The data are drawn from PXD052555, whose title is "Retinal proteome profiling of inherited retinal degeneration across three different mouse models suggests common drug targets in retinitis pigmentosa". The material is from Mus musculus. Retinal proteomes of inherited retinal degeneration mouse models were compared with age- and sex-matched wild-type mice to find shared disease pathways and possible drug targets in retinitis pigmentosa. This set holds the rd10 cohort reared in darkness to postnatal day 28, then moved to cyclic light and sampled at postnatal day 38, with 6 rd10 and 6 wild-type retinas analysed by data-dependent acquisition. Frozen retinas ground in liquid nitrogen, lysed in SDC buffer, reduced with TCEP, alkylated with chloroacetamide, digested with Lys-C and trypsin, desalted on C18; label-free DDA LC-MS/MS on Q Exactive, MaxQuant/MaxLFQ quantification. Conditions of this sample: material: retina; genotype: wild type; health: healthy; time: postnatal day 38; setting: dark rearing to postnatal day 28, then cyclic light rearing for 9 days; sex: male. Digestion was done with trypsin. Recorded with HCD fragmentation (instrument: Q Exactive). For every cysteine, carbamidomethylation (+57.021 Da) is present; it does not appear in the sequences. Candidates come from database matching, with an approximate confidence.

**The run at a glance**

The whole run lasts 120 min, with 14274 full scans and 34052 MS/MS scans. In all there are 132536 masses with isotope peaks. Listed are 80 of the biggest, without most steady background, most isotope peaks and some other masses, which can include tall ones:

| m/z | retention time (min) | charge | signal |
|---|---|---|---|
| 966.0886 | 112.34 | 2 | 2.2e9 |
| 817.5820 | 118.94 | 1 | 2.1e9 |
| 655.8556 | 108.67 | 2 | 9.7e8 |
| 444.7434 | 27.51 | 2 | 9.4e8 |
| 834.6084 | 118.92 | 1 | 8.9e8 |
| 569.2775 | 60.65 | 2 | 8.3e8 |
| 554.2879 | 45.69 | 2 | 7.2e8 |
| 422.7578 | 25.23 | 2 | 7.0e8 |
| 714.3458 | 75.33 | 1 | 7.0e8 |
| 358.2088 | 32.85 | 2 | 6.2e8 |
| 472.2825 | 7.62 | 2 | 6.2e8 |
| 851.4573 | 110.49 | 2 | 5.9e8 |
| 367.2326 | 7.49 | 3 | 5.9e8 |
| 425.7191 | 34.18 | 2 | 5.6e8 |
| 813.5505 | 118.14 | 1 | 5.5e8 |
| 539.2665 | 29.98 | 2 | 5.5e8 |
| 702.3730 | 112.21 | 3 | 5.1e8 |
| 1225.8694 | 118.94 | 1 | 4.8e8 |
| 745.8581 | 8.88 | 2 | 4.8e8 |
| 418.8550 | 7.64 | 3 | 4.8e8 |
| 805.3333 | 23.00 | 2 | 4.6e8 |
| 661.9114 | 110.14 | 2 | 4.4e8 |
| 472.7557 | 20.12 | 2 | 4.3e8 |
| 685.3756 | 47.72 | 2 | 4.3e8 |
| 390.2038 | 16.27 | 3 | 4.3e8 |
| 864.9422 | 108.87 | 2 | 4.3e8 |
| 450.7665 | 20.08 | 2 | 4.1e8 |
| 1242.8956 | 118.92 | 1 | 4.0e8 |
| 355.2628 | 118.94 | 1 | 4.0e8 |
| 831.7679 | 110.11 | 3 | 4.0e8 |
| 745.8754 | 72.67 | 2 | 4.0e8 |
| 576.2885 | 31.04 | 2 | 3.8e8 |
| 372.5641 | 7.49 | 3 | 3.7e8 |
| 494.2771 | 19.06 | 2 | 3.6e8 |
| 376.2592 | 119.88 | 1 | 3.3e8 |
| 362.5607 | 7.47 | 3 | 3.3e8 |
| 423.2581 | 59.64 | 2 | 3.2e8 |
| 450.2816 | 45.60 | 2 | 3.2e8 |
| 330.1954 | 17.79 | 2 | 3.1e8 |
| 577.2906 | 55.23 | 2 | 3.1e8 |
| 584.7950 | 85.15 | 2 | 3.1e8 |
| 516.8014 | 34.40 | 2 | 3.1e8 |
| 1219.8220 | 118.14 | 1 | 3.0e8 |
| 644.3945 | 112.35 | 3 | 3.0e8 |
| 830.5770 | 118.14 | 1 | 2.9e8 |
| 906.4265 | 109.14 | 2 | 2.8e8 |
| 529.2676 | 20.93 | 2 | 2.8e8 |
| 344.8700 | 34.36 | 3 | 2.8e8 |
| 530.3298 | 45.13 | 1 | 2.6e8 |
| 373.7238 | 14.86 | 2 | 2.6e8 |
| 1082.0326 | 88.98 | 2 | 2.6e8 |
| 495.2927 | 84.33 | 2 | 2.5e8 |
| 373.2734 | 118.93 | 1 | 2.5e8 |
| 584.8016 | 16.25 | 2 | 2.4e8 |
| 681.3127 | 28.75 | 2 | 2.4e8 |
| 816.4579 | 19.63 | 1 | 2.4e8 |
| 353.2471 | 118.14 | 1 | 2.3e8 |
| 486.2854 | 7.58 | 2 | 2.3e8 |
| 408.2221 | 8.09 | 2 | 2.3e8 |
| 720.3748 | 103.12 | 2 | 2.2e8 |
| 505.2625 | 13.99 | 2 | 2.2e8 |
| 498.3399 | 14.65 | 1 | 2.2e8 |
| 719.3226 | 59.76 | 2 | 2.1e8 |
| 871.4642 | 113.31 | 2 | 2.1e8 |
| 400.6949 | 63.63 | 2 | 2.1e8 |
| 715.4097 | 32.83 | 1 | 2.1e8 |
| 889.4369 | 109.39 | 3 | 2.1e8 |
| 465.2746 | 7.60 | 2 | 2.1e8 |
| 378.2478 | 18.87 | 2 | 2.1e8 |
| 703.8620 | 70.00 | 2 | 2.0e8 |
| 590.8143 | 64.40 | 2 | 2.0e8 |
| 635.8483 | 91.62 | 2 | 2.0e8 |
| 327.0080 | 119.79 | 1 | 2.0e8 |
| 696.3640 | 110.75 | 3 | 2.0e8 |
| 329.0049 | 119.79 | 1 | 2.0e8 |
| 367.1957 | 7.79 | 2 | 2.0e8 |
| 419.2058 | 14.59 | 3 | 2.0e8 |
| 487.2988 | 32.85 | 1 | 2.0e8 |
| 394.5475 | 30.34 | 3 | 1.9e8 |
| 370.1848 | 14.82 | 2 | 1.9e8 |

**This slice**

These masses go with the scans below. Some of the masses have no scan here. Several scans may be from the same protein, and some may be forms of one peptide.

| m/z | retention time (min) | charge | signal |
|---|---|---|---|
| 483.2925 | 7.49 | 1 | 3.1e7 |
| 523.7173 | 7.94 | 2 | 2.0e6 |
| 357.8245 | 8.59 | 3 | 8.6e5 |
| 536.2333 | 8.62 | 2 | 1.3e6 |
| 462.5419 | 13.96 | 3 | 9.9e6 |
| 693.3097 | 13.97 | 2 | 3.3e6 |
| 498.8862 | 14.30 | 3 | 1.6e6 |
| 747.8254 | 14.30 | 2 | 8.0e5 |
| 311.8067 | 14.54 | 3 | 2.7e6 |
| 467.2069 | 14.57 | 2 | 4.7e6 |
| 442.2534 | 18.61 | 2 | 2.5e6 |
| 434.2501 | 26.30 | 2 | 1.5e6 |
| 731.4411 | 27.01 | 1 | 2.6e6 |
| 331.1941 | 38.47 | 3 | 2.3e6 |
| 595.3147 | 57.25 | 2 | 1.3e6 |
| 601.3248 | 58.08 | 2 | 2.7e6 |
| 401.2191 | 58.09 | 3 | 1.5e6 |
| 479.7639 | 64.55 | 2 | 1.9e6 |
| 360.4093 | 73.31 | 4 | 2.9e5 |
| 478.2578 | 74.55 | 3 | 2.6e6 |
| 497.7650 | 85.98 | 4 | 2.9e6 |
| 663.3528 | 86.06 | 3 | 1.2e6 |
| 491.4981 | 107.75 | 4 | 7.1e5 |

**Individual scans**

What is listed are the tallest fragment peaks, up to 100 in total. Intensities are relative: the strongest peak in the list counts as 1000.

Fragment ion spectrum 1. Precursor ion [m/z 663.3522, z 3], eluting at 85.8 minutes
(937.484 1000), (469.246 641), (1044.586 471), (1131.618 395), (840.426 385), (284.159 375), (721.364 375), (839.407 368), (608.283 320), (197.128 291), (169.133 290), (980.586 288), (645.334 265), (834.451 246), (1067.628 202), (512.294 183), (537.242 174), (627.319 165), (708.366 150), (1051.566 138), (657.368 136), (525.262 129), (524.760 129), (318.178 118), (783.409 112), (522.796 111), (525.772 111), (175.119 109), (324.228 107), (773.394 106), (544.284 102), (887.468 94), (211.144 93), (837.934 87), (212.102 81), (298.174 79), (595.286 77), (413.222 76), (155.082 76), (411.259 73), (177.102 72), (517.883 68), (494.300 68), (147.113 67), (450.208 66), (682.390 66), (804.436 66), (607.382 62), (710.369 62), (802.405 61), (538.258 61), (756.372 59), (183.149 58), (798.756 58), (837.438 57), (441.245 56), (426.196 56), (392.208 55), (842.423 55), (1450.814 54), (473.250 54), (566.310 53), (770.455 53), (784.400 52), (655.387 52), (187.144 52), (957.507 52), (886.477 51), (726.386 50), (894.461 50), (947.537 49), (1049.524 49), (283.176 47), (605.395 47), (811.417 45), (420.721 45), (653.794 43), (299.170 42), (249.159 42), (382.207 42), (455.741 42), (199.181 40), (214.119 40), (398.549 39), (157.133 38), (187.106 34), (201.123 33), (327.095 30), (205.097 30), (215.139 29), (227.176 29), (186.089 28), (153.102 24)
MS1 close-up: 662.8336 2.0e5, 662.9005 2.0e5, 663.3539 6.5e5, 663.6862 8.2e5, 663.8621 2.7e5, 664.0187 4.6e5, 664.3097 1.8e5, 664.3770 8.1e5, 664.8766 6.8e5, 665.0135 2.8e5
Peak identities: [(175.12, "y1"), (413.22, "y3"), (512.29, "y4"), (627.32, "y5"), (726.39, "y6"), (783.41, "y7"), (392.21, "y7++"), (840.43, "y8"), (420.72, "y8++"), (937.48, "y9"), (469.25, "y9++"), (215.14, "b2"), (538.26, "b5"), (595.29, "b6"), (708.37, "b7"), (839.41, "b8"), (1051.57, "b10"), (1131.62, "y11-H2O"), (566.31, "y11-H2O++"), (197.13, "b2-H2O"), (187.14, "a2"), (811.42, "a8"), (212.10, "internal PGG"), (214.12, "internal GGV"), (426.20, "internal PGGVD")]
Best hit: TIDAHGLMVLPGGVDVHTR (high)
From: Dihydropyrimidinase-related protein 4 (Dpysl4, O35098)

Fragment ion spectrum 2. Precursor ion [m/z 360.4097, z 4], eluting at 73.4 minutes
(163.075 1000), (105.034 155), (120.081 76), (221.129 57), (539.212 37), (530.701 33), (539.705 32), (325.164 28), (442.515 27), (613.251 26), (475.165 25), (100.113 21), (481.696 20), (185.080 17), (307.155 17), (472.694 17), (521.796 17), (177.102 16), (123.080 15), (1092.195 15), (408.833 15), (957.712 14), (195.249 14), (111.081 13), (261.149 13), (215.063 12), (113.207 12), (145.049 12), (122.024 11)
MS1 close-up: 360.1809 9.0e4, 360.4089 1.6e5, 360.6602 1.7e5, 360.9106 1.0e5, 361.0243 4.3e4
Peak identities: no ion series assigned
Best hit: unidentified

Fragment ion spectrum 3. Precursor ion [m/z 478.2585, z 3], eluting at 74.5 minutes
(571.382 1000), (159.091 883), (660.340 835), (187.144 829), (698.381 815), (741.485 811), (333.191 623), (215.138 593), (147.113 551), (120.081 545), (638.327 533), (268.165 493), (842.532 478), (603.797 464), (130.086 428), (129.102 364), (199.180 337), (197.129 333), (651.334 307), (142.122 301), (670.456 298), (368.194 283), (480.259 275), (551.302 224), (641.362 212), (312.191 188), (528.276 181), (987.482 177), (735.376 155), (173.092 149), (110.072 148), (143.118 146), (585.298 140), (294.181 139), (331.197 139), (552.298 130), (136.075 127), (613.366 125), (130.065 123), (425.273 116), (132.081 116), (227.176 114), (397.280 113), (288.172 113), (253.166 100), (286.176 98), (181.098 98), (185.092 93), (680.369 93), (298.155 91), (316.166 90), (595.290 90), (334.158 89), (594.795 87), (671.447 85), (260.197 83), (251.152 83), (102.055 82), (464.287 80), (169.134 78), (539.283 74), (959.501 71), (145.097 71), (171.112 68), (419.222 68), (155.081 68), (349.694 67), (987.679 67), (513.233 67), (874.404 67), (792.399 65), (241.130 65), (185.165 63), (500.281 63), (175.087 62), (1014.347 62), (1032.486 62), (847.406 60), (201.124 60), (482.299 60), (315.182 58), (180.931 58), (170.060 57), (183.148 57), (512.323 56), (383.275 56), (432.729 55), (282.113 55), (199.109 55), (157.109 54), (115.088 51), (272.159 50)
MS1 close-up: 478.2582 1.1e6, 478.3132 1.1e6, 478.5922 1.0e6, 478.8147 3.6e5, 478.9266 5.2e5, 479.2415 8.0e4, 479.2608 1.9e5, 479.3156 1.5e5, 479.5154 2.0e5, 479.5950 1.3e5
Peak identities: [(147.11, "y1"), (333.19, "y2"), (480.26, "y3"), (551.30, "y4"), (638.33, "y5"), (735.38, "y6"), (368.19, "y6++"), (792.40, "y7"), (603.80, "y10++"), (660.34, "y11++"), (227.18, "b2"), (383.28, "b3"), (512.32, "b4"), (641.36, "b5"), (698.38, "b6"), (349.69, "b6++"), (129.10, "y1-H2O"), (130.09, "y1-NH3"), (315.18, "y2-H2O"), (316.17, "y2-NH3"), (594.80, "y10-H2O++"), (595.29, "y10-NH3++"), (651.33, "y11-H2O++"), (680.37, "b6-H2O"), (432.73, "b8-H2O++"), (199.18, "a2"), (613.37, "a5"), (155.08, "internal GP"), (185.09, "internal PS"), (528.28, "internal LREE"), (102.06, "Imm-E"), (120.08, "Imm-F"), (159.09, "Imm-W")]
Best hit: ILREEGPSAFWK (high)
From: Electrogenic aspartate/glutamate antiporter SLC25A12, mitochondrial (Slc25a12, Q8BH59)

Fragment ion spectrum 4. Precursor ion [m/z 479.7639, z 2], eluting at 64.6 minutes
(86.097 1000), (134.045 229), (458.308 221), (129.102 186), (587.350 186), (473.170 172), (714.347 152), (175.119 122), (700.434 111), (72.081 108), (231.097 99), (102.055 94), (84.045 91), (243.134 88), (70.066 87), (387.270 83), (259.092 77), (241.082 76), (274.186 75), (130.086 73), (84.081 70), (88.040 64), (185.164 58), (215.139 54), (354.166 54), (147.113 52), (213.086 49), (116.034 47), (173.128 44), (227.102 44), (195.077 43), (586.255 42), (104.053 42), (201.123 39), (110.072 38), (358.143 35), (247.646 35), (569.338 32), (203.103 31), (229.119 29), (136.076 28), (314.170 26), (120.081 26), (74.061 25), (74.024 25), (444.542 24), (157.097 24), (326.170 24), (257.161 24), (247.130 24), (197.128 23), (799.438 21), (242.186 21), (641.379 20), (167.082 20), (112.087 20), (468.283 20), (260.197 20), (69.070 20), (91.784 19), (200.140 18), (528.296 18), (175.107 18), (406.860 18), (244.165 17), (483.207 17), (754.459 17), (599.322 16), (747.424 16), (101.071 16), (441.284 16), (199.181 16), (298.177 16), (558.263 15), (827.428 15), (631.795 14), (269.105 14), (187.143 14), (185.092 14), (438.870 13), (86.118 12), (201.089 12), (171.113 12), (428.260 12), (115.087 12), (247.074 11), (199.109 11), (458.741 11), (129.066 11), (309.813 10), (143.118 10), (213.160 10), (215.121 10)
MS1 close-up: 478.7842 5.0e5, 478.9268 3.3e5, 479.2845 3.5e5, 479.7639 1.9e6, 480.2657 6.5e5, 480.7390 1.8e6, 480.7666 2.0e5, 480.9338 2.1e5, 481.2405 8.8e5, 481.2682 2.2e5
Peak identities: [(175.12, "y1"), (274.19, "y2"), (387.27, "y3"), (458.31, "y4"), (587.35, "y5"), (700.43, "y6"), (259.09, "b2"), (257.16, "y2-NH3"), (441.28, "y4-NH3"), (569.34, "y5-H2O"), (241.08, "b2-H2O"), (354.17, "b3-H2O"), (483.21, "b4-H2O"), (102.06, "a1"), (231.10, "a2"), (185.16, "internal LV-CO"), (201.09, "internal EA"), (213.16, "internal LV"), (215.14, "internal EL-CO"), (243.13, "internal EL"), (314.17, "internal LEA"), (72.08, "Imm-V"), (84.05, "Imm-E-H2O"), (86.10, "Imm-L/I"), (112.09, "Imm-R-NH3")]
Best hit: EELEALVR (high)
From: Dihydropyrimidinase-related protein 4 (Dpysl4, O35098) (or a close relative)

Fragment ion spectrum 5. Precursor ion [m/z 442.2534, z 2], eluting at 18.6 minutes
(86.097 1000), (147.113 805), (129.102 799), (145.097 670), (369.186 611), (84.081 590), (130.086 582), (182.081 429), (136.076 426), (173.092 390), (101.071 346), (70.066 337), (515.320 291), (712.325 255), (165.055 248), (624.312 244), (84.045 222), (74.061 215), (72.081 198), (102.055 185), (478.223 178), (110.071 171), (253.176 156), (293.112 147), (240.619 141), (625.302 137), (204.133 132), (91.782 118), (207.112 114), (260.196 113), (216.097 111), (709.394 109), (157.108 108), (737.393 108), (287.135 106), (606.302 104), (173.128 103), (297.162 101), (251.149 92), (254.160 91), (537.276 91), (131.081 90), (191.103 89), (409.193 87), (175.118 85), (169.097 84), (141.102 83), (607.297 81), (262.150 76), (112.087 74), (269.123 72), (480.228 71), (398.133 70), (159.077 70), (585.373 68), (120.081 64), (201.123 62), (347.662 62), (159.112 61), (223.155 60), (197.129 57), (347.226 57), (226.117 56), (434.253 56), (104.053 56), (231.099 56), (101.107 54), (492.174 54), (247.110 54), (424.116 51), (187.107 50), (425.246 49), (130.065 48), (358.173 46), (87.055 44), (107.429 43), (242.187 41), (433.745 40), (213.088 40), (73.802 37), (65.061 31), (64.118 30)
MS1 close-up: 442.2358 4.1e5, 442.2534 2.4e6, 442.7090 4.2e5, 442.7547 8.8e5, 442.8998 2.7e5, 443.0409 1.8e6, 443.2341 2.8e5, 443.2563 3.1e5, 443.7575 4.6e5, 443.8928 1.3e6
Peak identities: [(147.11, "y1"), (260.20, "y2"), (347.23, "y3"), (515.32, "y5"), (254.16, "b2"), (369.19, "b3"), (537.28, "b5"), (624.31, "b6"), (737.39, "b7"), (129.10, "y1-H2O"), (130.09, "y1-NH3"), (242.19, "y2-H2O"), (201.12, "y4-NH3++"), (709.39, "y7-H2O"), (606.30, "b6-H2O"), (433.75, "p-NH3++"), (70.07, "Imm-P"), (84.08, "Imm-K-NH3"), (86.10, "Imm-L/I"), (101.11, "Imm-K"), (112.09, "Imm-R-NH3")]
Best hit: RPDPASLK (high)
From: Anamorsin (Ciapin1, Q8WTY4)

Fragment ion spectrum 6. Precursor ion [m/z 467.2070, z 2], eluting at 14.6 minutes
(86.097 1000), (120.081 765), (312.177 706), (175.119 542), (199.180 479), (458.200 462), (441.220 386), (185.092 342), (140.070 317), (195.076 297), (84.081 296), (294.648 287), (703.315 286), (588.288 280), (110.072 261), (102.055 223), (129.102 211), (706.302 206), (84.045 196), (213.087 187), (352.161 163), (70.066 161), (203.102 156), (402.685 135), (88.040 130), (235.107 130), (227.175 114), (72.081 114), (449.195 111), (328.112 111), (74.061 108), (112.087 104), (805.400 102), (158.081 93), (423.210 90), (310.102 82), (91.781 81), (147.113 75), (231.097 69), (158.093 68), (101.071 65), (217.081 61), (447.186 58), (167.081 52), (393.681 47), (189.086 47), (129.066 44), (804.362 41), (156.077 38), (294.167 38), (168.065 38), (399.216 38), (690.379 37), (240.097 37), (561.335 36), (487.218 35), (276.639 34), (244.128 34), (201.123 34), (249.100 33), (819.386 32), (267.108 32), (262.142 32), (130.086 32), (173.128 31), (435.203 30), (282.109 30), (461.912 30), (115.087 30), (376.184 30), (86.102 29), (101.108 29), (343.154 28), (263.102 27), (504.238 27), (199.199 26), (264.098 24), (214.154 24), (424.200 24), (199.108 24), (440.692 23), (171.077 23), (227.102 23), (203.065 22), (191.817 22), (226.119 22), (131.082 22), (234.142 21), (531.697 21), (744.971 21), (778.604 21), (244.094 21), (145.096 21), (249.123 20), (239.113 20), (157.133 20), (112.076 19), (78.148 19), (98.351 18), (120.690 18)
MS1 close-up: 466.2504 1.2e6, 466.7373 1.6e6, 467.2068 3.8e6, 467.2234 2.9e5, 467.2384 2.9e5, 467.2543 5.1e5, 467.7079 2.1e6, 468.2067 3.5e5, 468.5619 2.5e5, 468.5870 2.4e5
Peak identities: [(175.12, "y1"), (312.18, "y2"), (441.22, "y3"), (588.29, "y4"), (294.65, "y4++"), (703.32, "y5"), (352.16, "y5++"), (804.36, "y6"), (402.69, "y6++"), (231.10, "b2"), (158.09, "y1-NH3"), (294.17, "y2-H2O"), (423.21, "y3-H2O"), (343.15, "y5-H2O++"), (393.68, "y6-H2O++"), (213.09, "b2-H2O"), (328.11, "b3-H2O"), (102.06, "a1"), (203.10, "a2"), (458.20, "p-H2O++"), (189.09, "internal TD-CO"), (217.08, "internal TD"), (235.11, "internal DF-CO"), (239.11, "internal EH-CO"), (249.10, "internal EH-H2O"), (263.10, "internal DF"), (267.11, "internal EH"), (74.06, "Imm-T"), (84.05, "Imm-E-H2O"), (88.04, "Imm-D"), (110.07, "Imm-H"), (112.09, "Imm-R-NH3"), (120.08, "Imm-F")]
Best hit: ETDFEHR (high)
From: ATP-dependent 6-phosphofructokinase, liver type (Pfkl, P12382)
Likely also present: LLSDQNDK (2+), giving y1 147.11, b2 227.18, y2 262.14, y3 376.18, y4 504.24, y6 706.30, y7 819.39

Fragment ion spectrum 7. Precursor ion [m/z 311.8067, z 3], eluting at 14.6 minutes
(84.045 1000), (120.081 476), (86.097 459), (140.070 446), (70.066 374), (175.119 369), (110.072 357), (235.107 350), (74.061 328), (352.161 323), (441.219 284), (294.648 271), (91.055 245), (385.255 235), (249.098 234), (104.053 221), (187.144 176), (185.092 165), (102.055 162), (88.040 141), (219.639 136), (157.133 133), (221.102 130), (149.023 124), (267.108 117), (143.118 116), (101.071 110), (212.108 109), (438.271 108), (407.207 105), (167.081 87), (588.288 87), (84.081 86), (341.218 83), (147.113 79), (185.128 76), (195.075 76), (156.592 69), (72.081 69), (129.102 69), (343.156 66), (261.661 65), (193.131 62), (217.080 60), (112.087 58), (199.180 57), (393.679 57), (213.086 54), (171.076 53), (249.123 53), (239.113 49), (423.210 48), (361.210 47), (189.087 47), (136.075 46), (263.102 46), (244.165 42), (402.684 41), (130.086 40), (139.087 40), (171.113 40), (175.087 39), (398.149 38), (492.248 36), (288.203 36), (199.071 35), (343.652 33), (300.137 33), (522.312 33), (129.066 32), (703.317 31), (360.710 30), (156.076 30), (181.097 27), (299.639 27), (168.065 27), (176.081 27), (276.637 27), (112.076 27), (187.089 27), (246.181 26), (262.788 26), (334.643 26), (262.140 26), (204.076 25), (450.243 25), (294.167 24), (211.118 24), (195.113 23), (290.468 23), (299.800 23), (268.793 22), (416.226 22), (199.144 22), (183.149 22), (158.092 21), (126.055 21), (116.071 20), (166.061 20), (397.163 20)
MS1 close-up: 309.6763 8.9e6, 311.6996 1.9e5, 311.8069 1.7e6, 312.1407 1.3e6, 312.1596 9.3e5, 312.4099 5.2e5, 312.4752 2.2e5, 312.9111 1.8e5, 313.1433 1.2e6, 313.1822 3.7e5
The same neutral mass as scan 6, in a different charge state and at about the same time. The peaks in common include scan 6's y1, y3, y4, y4++, y5, y5++ and y6++.
Peak identities: [(175.12, "y1"), (156.59, "y2++"), (441.22, "y3"), (588.29, "y4"), (294.65, "y4++"), (703.32, "y5"), (352.16, "y5++"), (402.68, "y6++"), (268.79, "y6+++"), (158.09, "y1-NH3"), (294.17, "y2-H2O"), (423.21, "y3-H2O"), (212.11, "y3-H2O++"), (343.16, "y5-H2O++"), (393.68, "y6-H2O++"), (213.09, "b2-H2O"), (102.06, "a1"), (74.06, "Imm-T"), (84.05, "Imm-E-H2O"), (88.04, "Imm-D"), (110.07, "Imm-H"), (112.09, "Imm-R-NH3"), (120.08, "Imm-F")]
Best hit: ETDFEHR (high)
From: ATP-dependent 6-phosphofructokinase, liver type (Pfkl, P12382)

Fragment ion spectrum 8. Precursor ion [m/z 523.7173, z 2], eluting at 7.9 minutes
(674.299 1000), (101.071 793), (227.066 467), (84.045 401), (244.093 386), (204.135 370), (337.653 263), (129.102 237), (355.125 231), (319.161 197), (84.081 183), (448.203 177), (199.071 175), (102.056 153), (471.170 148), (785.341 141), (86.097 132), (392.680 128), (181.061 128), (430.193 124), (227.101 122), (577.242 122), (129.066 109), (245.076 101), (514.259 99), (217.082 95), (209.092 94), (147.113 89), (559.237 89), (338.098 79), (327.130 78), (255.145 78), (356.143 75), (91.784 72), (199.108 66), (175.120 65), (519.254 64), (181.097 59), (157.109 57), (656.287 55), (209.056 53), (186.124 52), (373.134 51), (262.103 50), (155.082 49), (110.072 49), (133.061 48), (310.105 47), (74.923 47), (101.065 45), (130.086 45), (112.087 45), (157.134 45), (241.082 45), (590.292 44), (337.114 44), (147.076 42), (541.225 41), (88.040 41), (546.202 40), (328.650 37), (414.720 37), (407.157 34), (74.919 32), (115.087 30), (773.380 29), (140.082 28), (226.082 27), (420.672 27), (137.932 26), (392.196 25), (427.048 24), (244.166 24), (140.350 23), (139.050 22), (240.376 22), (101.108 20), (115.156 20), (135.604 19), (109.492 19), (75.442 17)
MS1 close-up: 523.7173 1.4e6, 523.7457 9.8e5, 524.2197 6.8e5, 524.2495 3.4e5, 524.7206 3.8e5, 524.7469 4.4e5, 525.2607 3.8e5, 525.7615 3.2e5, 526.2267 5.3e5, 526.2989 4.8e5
Peak identities: [(147.11, "y1"), (204.14, "y2"), (319.16, "y3"), (448.20, "y4"), (577.24, "y5"), (674.30, "y6"), (337.65, "y6++"), (245.08, "b2"), (373.13, "b3"), (129.10, "y1-H2O"), (130.09, "y1-NH3"), (186.12, "y2-H2O"), (430.19, "y4-H2O"), (559.24, "y5-H2O"), (656.29, "y6-H2O"), (328.65, "y6-H2O++"), (785.34, "y7-NH3"), (392.68, "y7-H2O++"), (227.07, "b2-H2O"), (355.13, "b3-H2O"), (102.06, "a1"), (217.08, "a2"), (199.11, "internal PE-CO"), (209.09, "internal PE-H2O"), (227.10, "internal PE"), (244.09, "internal DQ"), (356.14, "internal PEE"), (471.17, "internal PEED"), (84.05, "Imm-E-H2O"), (84.08, "Imm-K-NH3"), (88.04, "Imm-D"), (101.07, "Imm-Q"), (101.11, "Imm-K")]
Best hit: EDQPEEDGK (high)
From: High mobility group nucleosome-binding domain-containing protein 5 (Hmgn5, Q9JL35)

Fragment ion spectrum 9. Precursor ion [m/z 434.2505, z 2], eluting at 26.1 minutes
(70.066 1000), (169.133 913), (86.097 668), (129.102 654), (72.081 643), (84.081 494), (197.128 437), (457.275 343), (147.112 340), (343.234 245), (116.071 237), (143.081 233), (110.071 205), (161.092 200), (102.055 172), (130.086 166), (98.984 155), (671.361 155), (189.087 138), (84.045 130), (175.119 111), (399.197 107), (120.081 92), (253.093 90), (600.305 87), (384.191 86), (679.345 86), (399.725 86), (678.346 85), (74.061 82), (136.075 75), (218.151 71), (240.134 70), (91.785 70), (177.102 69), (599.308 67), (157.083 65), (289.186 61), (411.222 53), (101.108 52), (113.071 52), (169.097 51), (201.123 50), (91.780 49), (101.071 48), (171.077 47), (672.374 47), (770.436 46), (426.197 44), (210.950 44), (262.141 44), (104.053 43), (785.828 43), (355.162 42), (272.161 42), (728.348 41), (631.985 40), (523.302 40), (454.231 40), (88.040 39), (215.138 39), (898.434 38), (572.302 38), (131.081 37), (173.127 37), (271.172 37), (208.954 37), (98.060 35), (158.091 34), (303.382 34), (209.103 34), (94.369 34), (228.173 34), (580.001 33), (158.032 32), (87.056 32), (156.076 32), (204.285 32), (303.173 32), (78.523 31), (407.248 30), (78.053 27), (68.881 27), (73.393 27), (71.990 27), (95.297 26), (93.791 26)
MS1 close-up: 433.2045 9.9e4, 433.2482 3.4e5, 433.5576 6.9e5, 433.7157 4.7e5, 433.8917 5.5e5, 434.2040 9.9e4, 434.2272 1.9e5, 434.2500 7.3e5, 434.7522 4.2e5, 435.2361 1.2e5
Peak identities: [(147.11, "y1"), (218.15, "y2"), (289.19, "y3"), (457.28, "y5"), (572.30, "y6"), (770.44, "y8"), (197.13, "b2"), (411.22, "b4"), (129.10, "y1-H2O"), (130.09, "y1-NH3"), (201.12, "y2-NH3"), (272.16, "y3-NH3"), (169.13, "a2"), (143.08, "internal AA"), (169.10, "internal PA"), (240.13, "internal PAA"), (355.16, "internal DPAA"), (70.07, "Imm-P"), (72.08, "Imm-V"), (84.08, "Imm-K-NH3"), (88.04, "Imm-D"), (101.11, "Imm-K")]
Best hit: PVVDPAAAK (high)
From: Anamorsin (Ciapin1, Q8WTY4)

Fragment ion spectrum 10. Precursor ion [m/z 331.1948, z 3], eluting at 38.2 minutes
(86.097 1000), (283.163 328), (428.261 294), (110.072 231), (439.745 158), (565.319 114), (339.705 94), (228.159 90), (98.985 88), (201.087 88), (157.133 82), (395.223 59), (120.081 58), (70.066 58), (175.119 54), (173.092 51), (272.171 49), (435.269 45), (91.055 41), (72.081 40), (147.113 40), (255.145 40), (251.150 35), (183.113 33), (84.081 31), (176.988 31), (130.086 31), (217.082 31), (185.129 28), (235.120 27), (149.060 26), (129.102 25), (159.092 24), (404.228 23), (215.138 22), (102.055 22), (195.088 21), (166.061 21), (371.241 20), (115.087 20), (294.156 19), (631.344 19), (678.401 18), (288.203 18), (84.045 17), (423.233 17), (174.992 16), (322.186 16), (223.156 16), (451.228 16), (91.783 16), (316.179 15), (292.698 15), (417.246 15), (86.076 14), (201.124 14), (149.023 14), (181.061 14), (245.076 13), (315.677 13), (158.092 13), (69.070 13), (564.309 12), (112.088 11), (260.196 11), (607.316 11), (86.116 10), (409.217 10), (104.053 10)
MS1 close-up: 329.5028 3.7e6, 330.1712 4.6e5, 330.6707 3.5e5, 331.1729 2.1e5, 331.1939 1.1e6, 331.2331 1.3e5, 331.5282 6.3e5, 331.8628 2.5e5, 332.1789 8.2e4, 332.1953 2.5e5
Peak identities: [(175.12, "y1"), (272.17, "y2"), (371.24, "y3"), (428.26, "y4"), (565.32, "y5"), (283.16, "y5++"), (678.40, "y6"), (339.71, "y6++"), (404.23, "y7++"), (439.75, "y8++"), (185.13, "b2"), (564.31, "b5"), (158.09, "y1-NH3"), (255.15, "y2-NH3"), (395.22, "y7-H2O++"), (157.13, "a2"), (173.09, "internal AE-CO"), (195.09, "internal HG"), (201.09, "internal AE"), (223.16, "internal IH-CO"), (251.15, "internal IH"), (294.16, "internal HGV"), (451.23, "internal AEIH"), (70.07, "Imm-P"), (72.08, "Imm-V"), (84.05, "Imm-E-H2O"), (86.10, "Imm-L/I"), (102.06, "Imm-E"), (110.07, "Imm-H"), (112.09, "Imm-R-NH3")]
Best hit: LAEIHGVPR (high)
From: Dihydropyrimidinase-related protein 4 (Dpysl4, O35098)

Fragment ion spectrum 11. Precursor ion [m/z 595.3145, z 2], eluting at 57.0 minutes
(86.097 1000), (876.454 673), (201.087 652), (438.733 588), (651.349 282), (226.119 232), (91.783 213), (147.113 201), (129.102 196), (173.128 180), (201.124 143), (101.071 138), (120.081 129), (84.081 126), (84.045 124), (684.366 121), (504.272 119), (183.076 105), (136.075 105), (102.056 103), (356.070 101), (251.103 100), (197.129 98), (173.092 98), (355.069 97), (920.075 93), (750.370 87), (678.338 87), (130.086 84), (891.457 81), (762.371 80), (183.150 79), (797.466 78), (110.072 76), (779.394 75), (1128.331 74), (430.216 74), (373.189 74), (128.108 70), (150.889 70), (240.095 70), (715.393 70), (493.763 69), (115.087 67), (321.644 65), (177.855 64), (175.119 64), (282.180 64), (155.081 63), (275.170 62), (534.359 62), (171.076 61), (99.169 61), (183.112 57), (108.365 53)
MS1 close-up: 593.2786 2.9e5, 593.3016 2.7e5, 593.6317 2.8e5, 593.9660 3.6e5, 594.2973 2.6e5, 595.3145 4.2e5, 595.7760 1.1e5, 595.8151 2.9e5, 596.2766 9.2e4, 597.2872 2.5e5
Peak identities: [(147.11, "y1"), (275.17, "y2"), (504.27, "y5"), (651.35, "y6"), (779.39, "y7"), (876.45, "y8"), (438.73, "y8++"), (201.09, "b2"), (129.10, "y1-H2O"), (130.09, "y1-NH3"), (762.37, "y7-NH3"), (430.22, "y8-NH3++"), (183.08, "b2-H2O"), (102.06, "a1"), (173.09, "a2"), (226.12, "internal PQ"), (282.18, "internal AIP"), (373.19, "internal PQF"), (84.05, "Imm-E-H2O"), (84.08, "Imm-K-NH3"), (86.10, "Imm-L/I"), (101.07, "Imm-Q"), (120.08, "Imm-F")]
Best hit: EAIPQFSAAQK (high)
From: Protein tweety homolog 1 (Ttyh1, Q9D3A9)

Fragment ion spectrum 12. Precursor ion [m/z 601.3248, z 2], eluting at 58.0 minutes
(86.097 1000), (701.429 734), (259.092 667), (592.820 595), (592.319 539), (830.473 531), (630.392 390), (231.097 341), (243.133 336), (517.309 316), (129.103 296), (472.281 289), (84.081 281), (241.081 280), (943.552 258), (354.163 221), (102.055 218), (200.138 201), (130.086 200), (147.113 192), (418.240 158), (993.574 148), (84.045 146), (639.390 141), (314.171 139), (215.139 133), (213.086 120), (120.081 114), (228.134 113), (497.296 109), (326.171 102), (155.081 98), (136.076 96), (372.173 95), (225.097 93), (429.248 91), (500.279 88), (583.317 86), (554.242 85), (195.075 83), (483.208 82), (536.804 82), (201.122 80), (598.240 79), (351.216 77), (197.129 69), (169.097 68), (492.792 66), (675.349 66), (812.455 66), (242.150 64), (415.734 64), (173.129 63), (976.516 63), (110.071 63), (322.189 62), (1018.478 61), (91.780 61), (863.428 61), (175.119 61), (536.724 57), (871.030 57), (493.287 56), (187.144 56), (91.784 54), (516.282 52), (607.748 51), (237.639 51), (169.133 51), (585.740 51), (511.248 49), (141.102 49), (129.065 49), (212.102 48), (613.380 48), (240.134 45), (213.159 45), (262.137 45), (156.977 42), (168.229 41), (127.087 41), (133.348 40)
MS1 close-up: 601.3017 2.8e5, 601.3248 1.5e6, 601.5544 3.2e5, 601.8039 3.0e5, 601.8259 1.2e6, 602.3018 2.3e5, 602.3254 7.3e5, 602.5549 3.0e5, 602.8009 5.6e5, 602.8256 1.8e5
Compared with scan 4, this peptide measures about 243.12 Da heavier. The peaks in common include that scan's b2. Shifted by that mass: scan 4's y1 to 418.24 (y3 here), y2 to 517.31 (y4 here), y3 to 630.39 (y5 here), y4 to 701.43 (y6 here), y5 to 830.47 (y7 here).
Peak identities: [(147.11, "y1"), (262.14, "y2"), (418.24, "y3"), (517.31, "y4"), (630.39, "y5"), (701.43, "y6"), (351.22, "y6++"), (830.47, "y7"), (415.73, "y7++"), (943.55, "y8"), (472.28, "y8++"), (536.80, "y9++"), (259.09, "b2"), (372.17, "b3"), (129.10, "y1-H2O"), (130.09, "y1-NH3"), (500.28, "y4-NH3"), (812.46, "y7-H2O"), (241.08, "b2-H2O"), (354.16, "b3-H2O"), (483.21, "b4-H2O"), (554.24, "b5-H2O"), (102.06, "a1"), (231.10, "a2"), (592.32, "p-H2O++"), (592.82, "p-NH3++"), (213.16, "internal LV"), (215.14, "internal EL-CO"), (243.13, "internal EL"), (314.17, "internal LEA"), (84.05, "Imm-E-H2O"), (84.08, "Imm-K-NH3"), (86.10, "Imm-L/I")]
Best hit: EELEALVRDK (high)
From: Dihydropyrimidinase-related protein 4 (Dpysl4, O35098)

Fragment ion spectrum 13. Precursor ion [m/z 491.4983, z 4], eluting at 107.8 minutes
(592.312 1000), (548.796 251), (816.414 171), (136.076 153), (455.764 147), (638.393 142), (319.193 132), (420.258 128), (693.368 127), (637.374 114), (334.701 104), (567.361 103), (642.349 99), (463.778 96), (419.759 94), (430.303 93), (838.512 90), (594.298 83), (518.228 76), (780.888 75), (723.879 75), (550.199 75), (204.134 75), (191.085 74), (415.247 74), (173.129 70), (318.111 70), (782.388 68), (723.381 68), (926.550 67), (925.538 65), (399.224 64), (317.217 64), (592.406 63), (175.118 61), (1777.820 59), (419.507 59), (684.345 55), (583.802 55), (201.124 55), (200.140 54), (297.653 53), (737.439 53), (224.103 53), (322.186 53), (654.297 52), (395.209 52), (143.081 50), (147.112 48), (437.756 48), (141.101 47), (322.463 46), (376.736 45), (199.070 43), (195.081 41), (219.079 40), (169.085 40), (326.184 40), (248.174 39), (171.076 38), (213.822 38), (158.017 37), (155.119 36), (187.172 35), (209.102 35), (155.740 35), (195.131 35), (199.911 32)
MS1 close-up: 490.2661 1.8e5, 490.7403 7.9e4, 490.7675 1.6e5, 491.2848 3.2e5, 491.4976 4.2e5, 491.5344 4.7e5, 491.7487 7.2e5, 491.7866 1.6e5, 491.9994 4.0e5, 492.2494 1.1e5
Peak identities: [(175.12, "y1"), (334.70, "y5++"), (399.22, "y6++"), (455.76, "y7++"), (548.80, "y9++"), (592.31, "y10++"), (395.21, "y10+++"), (723.38, "y12++"), (780.89, "y13++"), (816.41, "y14++"), (201.12, "b2"), (518.23, "b5"), (415.25, "y3-NH3"), (326.18, "y5-NH3++"), (583.80, "y10-NH3++"), (173.13, "a2"), (191.09, "internal SM-CO"), (219.08, "internal SM"), (318.11, "internal MAD"), (136.08, "Imm-Y"), (723.88, "y12++ M+1")]
Best hit: ISMADYVSGELEHVTRR (high)
From: ATP-dependent 6-phosphofructokinase, liver type (Pfkl, P12382)

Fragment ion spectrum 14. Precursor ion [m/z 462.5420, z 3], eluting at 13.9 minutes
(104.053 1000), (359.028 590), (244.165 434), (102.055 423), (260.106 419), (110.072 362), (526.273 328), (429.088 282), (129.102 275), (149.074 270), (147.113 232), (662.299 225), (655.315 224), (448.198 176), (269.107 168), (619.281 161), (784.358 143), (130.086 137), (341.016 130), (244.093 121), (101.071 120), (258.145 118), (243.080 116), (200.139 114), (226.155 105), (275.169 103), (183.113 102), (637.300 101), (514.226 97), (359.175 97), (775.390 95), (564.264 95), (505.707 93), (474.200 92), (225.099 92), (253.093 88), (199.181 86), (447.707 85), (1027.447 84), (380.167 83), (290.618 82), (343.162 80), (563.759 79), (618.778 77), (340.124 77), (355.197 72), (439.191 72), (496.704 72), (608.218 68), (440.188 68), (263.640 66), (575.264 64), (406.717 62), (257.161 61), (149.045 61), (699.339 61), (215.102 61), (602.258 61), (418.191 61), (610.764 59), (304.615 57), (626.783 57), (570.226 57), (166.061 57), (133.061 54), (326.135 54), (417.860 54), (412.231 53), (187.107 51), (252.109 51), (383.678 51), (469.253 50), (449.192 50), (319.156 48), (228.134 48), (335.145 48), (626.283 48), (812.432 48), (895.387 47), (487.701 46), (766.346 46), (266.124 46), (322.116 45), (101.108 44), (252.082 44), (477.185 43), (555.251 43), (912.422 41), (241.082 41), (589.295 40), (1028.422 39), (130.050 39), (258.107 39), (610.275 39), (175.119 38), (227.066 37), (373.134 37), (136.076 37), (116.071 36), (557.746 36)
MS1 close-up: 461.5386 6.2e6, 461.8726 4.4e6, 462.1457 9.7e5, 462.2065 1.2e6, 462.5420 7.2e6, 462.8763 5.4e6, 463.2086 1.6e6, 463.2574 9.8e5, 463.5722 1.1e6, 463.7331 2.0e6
Peak identities: [(147.11, "y1"), (275.17, "y2"), (412.23, "y3"), (469.25, "y4"), (526.27, "y5"), (263.64, "y5++"), (655.32, "y6"), (784.36, "y7"), (912.42, "y8"), (1027.45, "y9"), (514.23, "y9++"), (563.76, "y10++"), (260.11, "b2"), (359.18, "b3"), (474.20, "b4"), (602.26, "b5"), (129.10, "y1-H2O"), (130.09, "y1-NH3"), (257.16, "y2-H2O"), (258.15, "y2-NH3"), (637.30, "y6-H2O"), (319.16, "y6-H2O++"), (766.35, "y7-H2O"), (383.68, "y7-H2O++"), (895.39, "y8-NH3"), (447.71, "y8-H2O++"), (448.20, "y8-NH3++"), (505.71, "y9-NH3++"), (555.25, "y10-NH3++"), (618.78, "y11-H2O++"), (619.28, "y11-NH3++"), (243.08, "b2-NH3"), (187.11, "internal VD-CO"), (200.14, "internal QV-CO"), (215.10, "internal VD"), (228.13, "internal QV"), (244.09, "internal DQ"), (252.11, "internal GGH"), (258.11, "internal QE"), (266.12, "internal HQ"), (343.16, "internal QVD"), (373.13, "internal DQE"), (380.17, "internal GGHQ"), (101.07, "Imm-Q"), (101.11, "Imm-K"), (102.06, "Imm-E"), (104.05, "Imm-M"), (110.07, "Imm-H"), (564.26, "y10++ M+1")]
Best hit: MQVDQEEGGHQK (high)
From: Heat shock 70 kDa protein 4L (Hspa4l, P48722)

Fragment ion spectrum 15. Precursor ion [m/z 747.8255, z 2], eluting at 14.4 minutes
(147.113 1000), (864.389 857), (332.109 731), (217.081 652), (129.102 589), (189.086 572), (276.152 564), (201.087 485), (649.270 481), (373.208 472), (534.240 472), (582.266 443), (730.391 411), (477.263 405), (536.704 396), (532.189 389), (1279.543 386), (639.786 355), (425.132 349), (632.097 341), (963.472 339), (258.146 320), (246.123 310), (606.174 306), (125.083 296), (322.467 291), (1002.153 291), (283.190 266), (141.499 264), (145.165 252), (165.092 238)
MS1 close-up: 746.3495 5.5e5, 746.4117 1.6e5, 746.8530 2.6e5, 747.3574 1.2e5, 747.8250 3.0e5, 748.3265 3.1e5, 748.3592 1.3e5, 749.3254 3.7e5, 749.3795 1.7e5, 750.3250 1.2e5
Peak identities: [(147.11, "y1"), (276.15, "y2"), (534.24, "y4"), (649.27, "y5"), (864.39, "y7"), (963.47, "y8"), (582.27, "y10++"), (639.79, "y11++"), (217.08, "b2"), (332.11, "b3"), (532.19, "b5"), (129.10, "y1-H2O"), (258.15, "y2-H2O"), (189.09, "a2"), (201.09, "internal AE")]
Best hit: SEDAEVSKDEEEK (high)
From: High mobility group nucleosome-binding domain-containing protein 5 (Hmgn5, Q9JL35)

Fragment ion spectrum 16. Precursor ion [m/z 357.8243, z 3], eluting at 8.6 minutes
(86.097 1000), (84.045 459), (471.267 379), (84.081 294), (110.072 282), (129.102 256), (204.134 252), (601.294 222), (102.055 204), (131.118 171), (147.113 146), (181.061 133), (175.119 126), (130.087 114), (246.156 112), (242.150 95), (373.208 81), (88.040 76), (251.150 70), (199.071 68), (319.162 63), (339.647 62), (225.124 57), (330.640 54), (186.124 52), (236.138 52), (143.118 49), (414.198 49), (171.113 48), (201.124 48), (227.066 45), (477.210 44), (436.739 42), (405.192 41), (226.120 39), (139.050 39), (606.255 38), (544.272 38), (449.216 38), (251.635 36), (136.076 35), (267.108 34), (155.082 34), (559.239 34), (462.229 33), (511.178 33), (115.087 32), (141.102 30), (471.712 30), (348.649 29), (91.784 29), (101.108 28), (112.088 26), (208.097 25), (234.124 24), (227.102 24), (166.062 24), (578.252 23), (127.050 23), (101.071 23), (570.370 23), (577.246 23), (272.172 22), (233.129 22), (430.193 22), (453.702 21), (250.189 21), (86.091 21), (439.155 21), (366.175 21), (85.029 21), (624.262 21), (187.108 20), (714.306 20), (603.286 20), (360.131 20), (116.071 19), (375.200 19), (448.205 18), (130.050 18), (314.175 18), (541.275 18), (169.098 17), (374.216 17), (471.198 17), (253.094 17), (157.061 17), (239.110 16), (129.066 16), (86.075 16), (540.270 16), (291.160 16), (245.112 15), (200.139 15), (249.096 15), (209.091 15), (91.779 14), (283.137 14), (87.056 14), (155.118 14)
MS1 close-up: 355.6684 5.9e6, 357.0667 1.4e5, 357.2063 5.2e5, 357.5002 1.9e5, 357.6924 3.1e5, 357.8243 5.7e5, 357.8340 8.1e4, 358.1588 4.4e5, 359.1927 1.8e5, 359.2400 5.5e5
Peak identities: [(147.11, "y1"), (204.13, "y2"), (319.16, "y3"), (448.21, "y4"), (577.25, "y5"), (714.31, "y6"), (414.20, "y7++"), (471.71, "y8++"), (624.26, "b5"), (129.10, "y1-H2O"), (130.09, "y1-NH3"), (186.12, "y2-H2O"), (187.11, "y2-NH3"), (430.19, "y4-H2O"), (559.24, "y5-H2O"), (348.65, "y6-H2O++"), (405.19, "y7-H2O++"), (227.07, "b2-H2O"), (477.21, "b4-H2O"), (239.11, "b4-H2O++"), (606.26, "b5-H2O"), (102.06, "a1"), (366.18, "internal DLH"), (511.18, "internal HEED"), (84.05, "Imm-E-H2O"), (84.08, "Imm-K-NH3"), (86.10, "Imm-L/I"), (88.04, "Imm-D"), (101.11, "Imm-K"), (110.07, "Imm-H")]
Best hit: EDLHEEDGK (high)
From: High mobility group nucleosome-binding domain-containing protein 5 (Hmgn5, Q9JL35)

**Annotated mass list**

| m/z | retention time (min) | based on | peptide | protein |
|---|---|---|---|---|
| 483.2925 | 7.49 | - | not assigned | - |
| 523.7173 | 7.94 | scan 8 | EDQPEEDGK | Hmgn5 |
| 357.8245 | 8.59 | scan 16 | EDLHEEDGK | Hmgn5 |
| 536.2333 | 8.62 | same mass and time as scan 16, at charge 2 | EDLHEEDGK | Hmgn5 |
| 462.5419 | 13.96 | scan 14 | MQVDQEEGGHQK | Hspa4l |
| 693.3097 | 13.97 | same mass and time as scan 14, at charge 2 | MQVDQEEGGHQK | Hspa4l |
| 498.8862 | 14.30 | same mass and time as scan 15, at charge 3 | SEDAEVSKDEEEK | Hmgn5 |
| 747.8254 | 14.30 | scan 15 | SEDAEVSKDEEEK | Hmgn5 |
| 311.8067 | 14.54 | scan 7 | ETDFEHR | Pfkl |
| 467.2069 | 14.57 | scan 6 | ETDFEHR | Pfkl |
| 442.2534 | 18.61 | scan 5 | RPDPASLK | Ciapin1 |
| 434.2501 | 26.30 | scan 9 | PVVDPAAAK | Ciapin1 |
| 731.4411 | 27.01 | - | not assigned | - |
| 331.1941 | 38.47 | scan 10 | LAEIHGVPR | Dpysl4 |
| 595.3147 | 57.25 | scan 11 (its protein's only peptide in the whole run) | EAIPQFSAAQK | Ttyh1 (rests on one peptide) |
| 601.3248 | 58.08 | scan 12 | EELEALVRDK | Dpysl4 |
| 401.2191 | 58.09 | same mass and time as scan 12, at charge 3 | EELEALVRDK | Dpysl4 |
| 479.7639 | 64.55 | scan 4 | EELEALVR | Dpysl4 (or a close relative) |
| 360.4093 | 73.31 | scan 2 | not assigned | - |
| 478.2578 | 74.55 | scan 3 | ILREEGPSAFWK | Slc25a12 |
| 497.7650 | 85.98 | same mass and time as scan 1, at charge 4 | TIDAHGLMVLPGGVDVHTR | Dpysl4 |
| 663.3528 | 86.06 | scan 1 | TIDAHGLMVLPGGVDVHTR | Dpysl4 |
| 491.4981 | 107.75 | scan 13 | ISMADYVSGELEHVTRR | Pfkl |

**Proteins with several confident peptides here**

- Scans 1, 4, 10 and 12: 4 peptides of Dihydropyrimidinase-related protein 4 (Dpysl4, O35098). These scans cover residues 57-75, 150-159 and 488-496 of its 572 residues. 1 of the peptides could also come from a close relative.
- Scans 5 and 9: 2 peptides of Anamorsin (Ciapin1, Q8WTY4). These scans cover residues 186-194 and 224-231 of its 309 residues.
- Scans 6, 7 and 13: 2 peptides of ATP-dependent 6-phosphofructokinase, liver type (Pfkl, P12382). These scans cover residues 728-734 and 756-772 of its 780 residues.
- Scans 8, 15 and 16: 3 peptides of High mobility group nucleosome-binding domain-containing protein 5 (Hmgn5, Q9JL35). These scans cover residues 167-179, 255-263 and 318-326 of its 406 residues.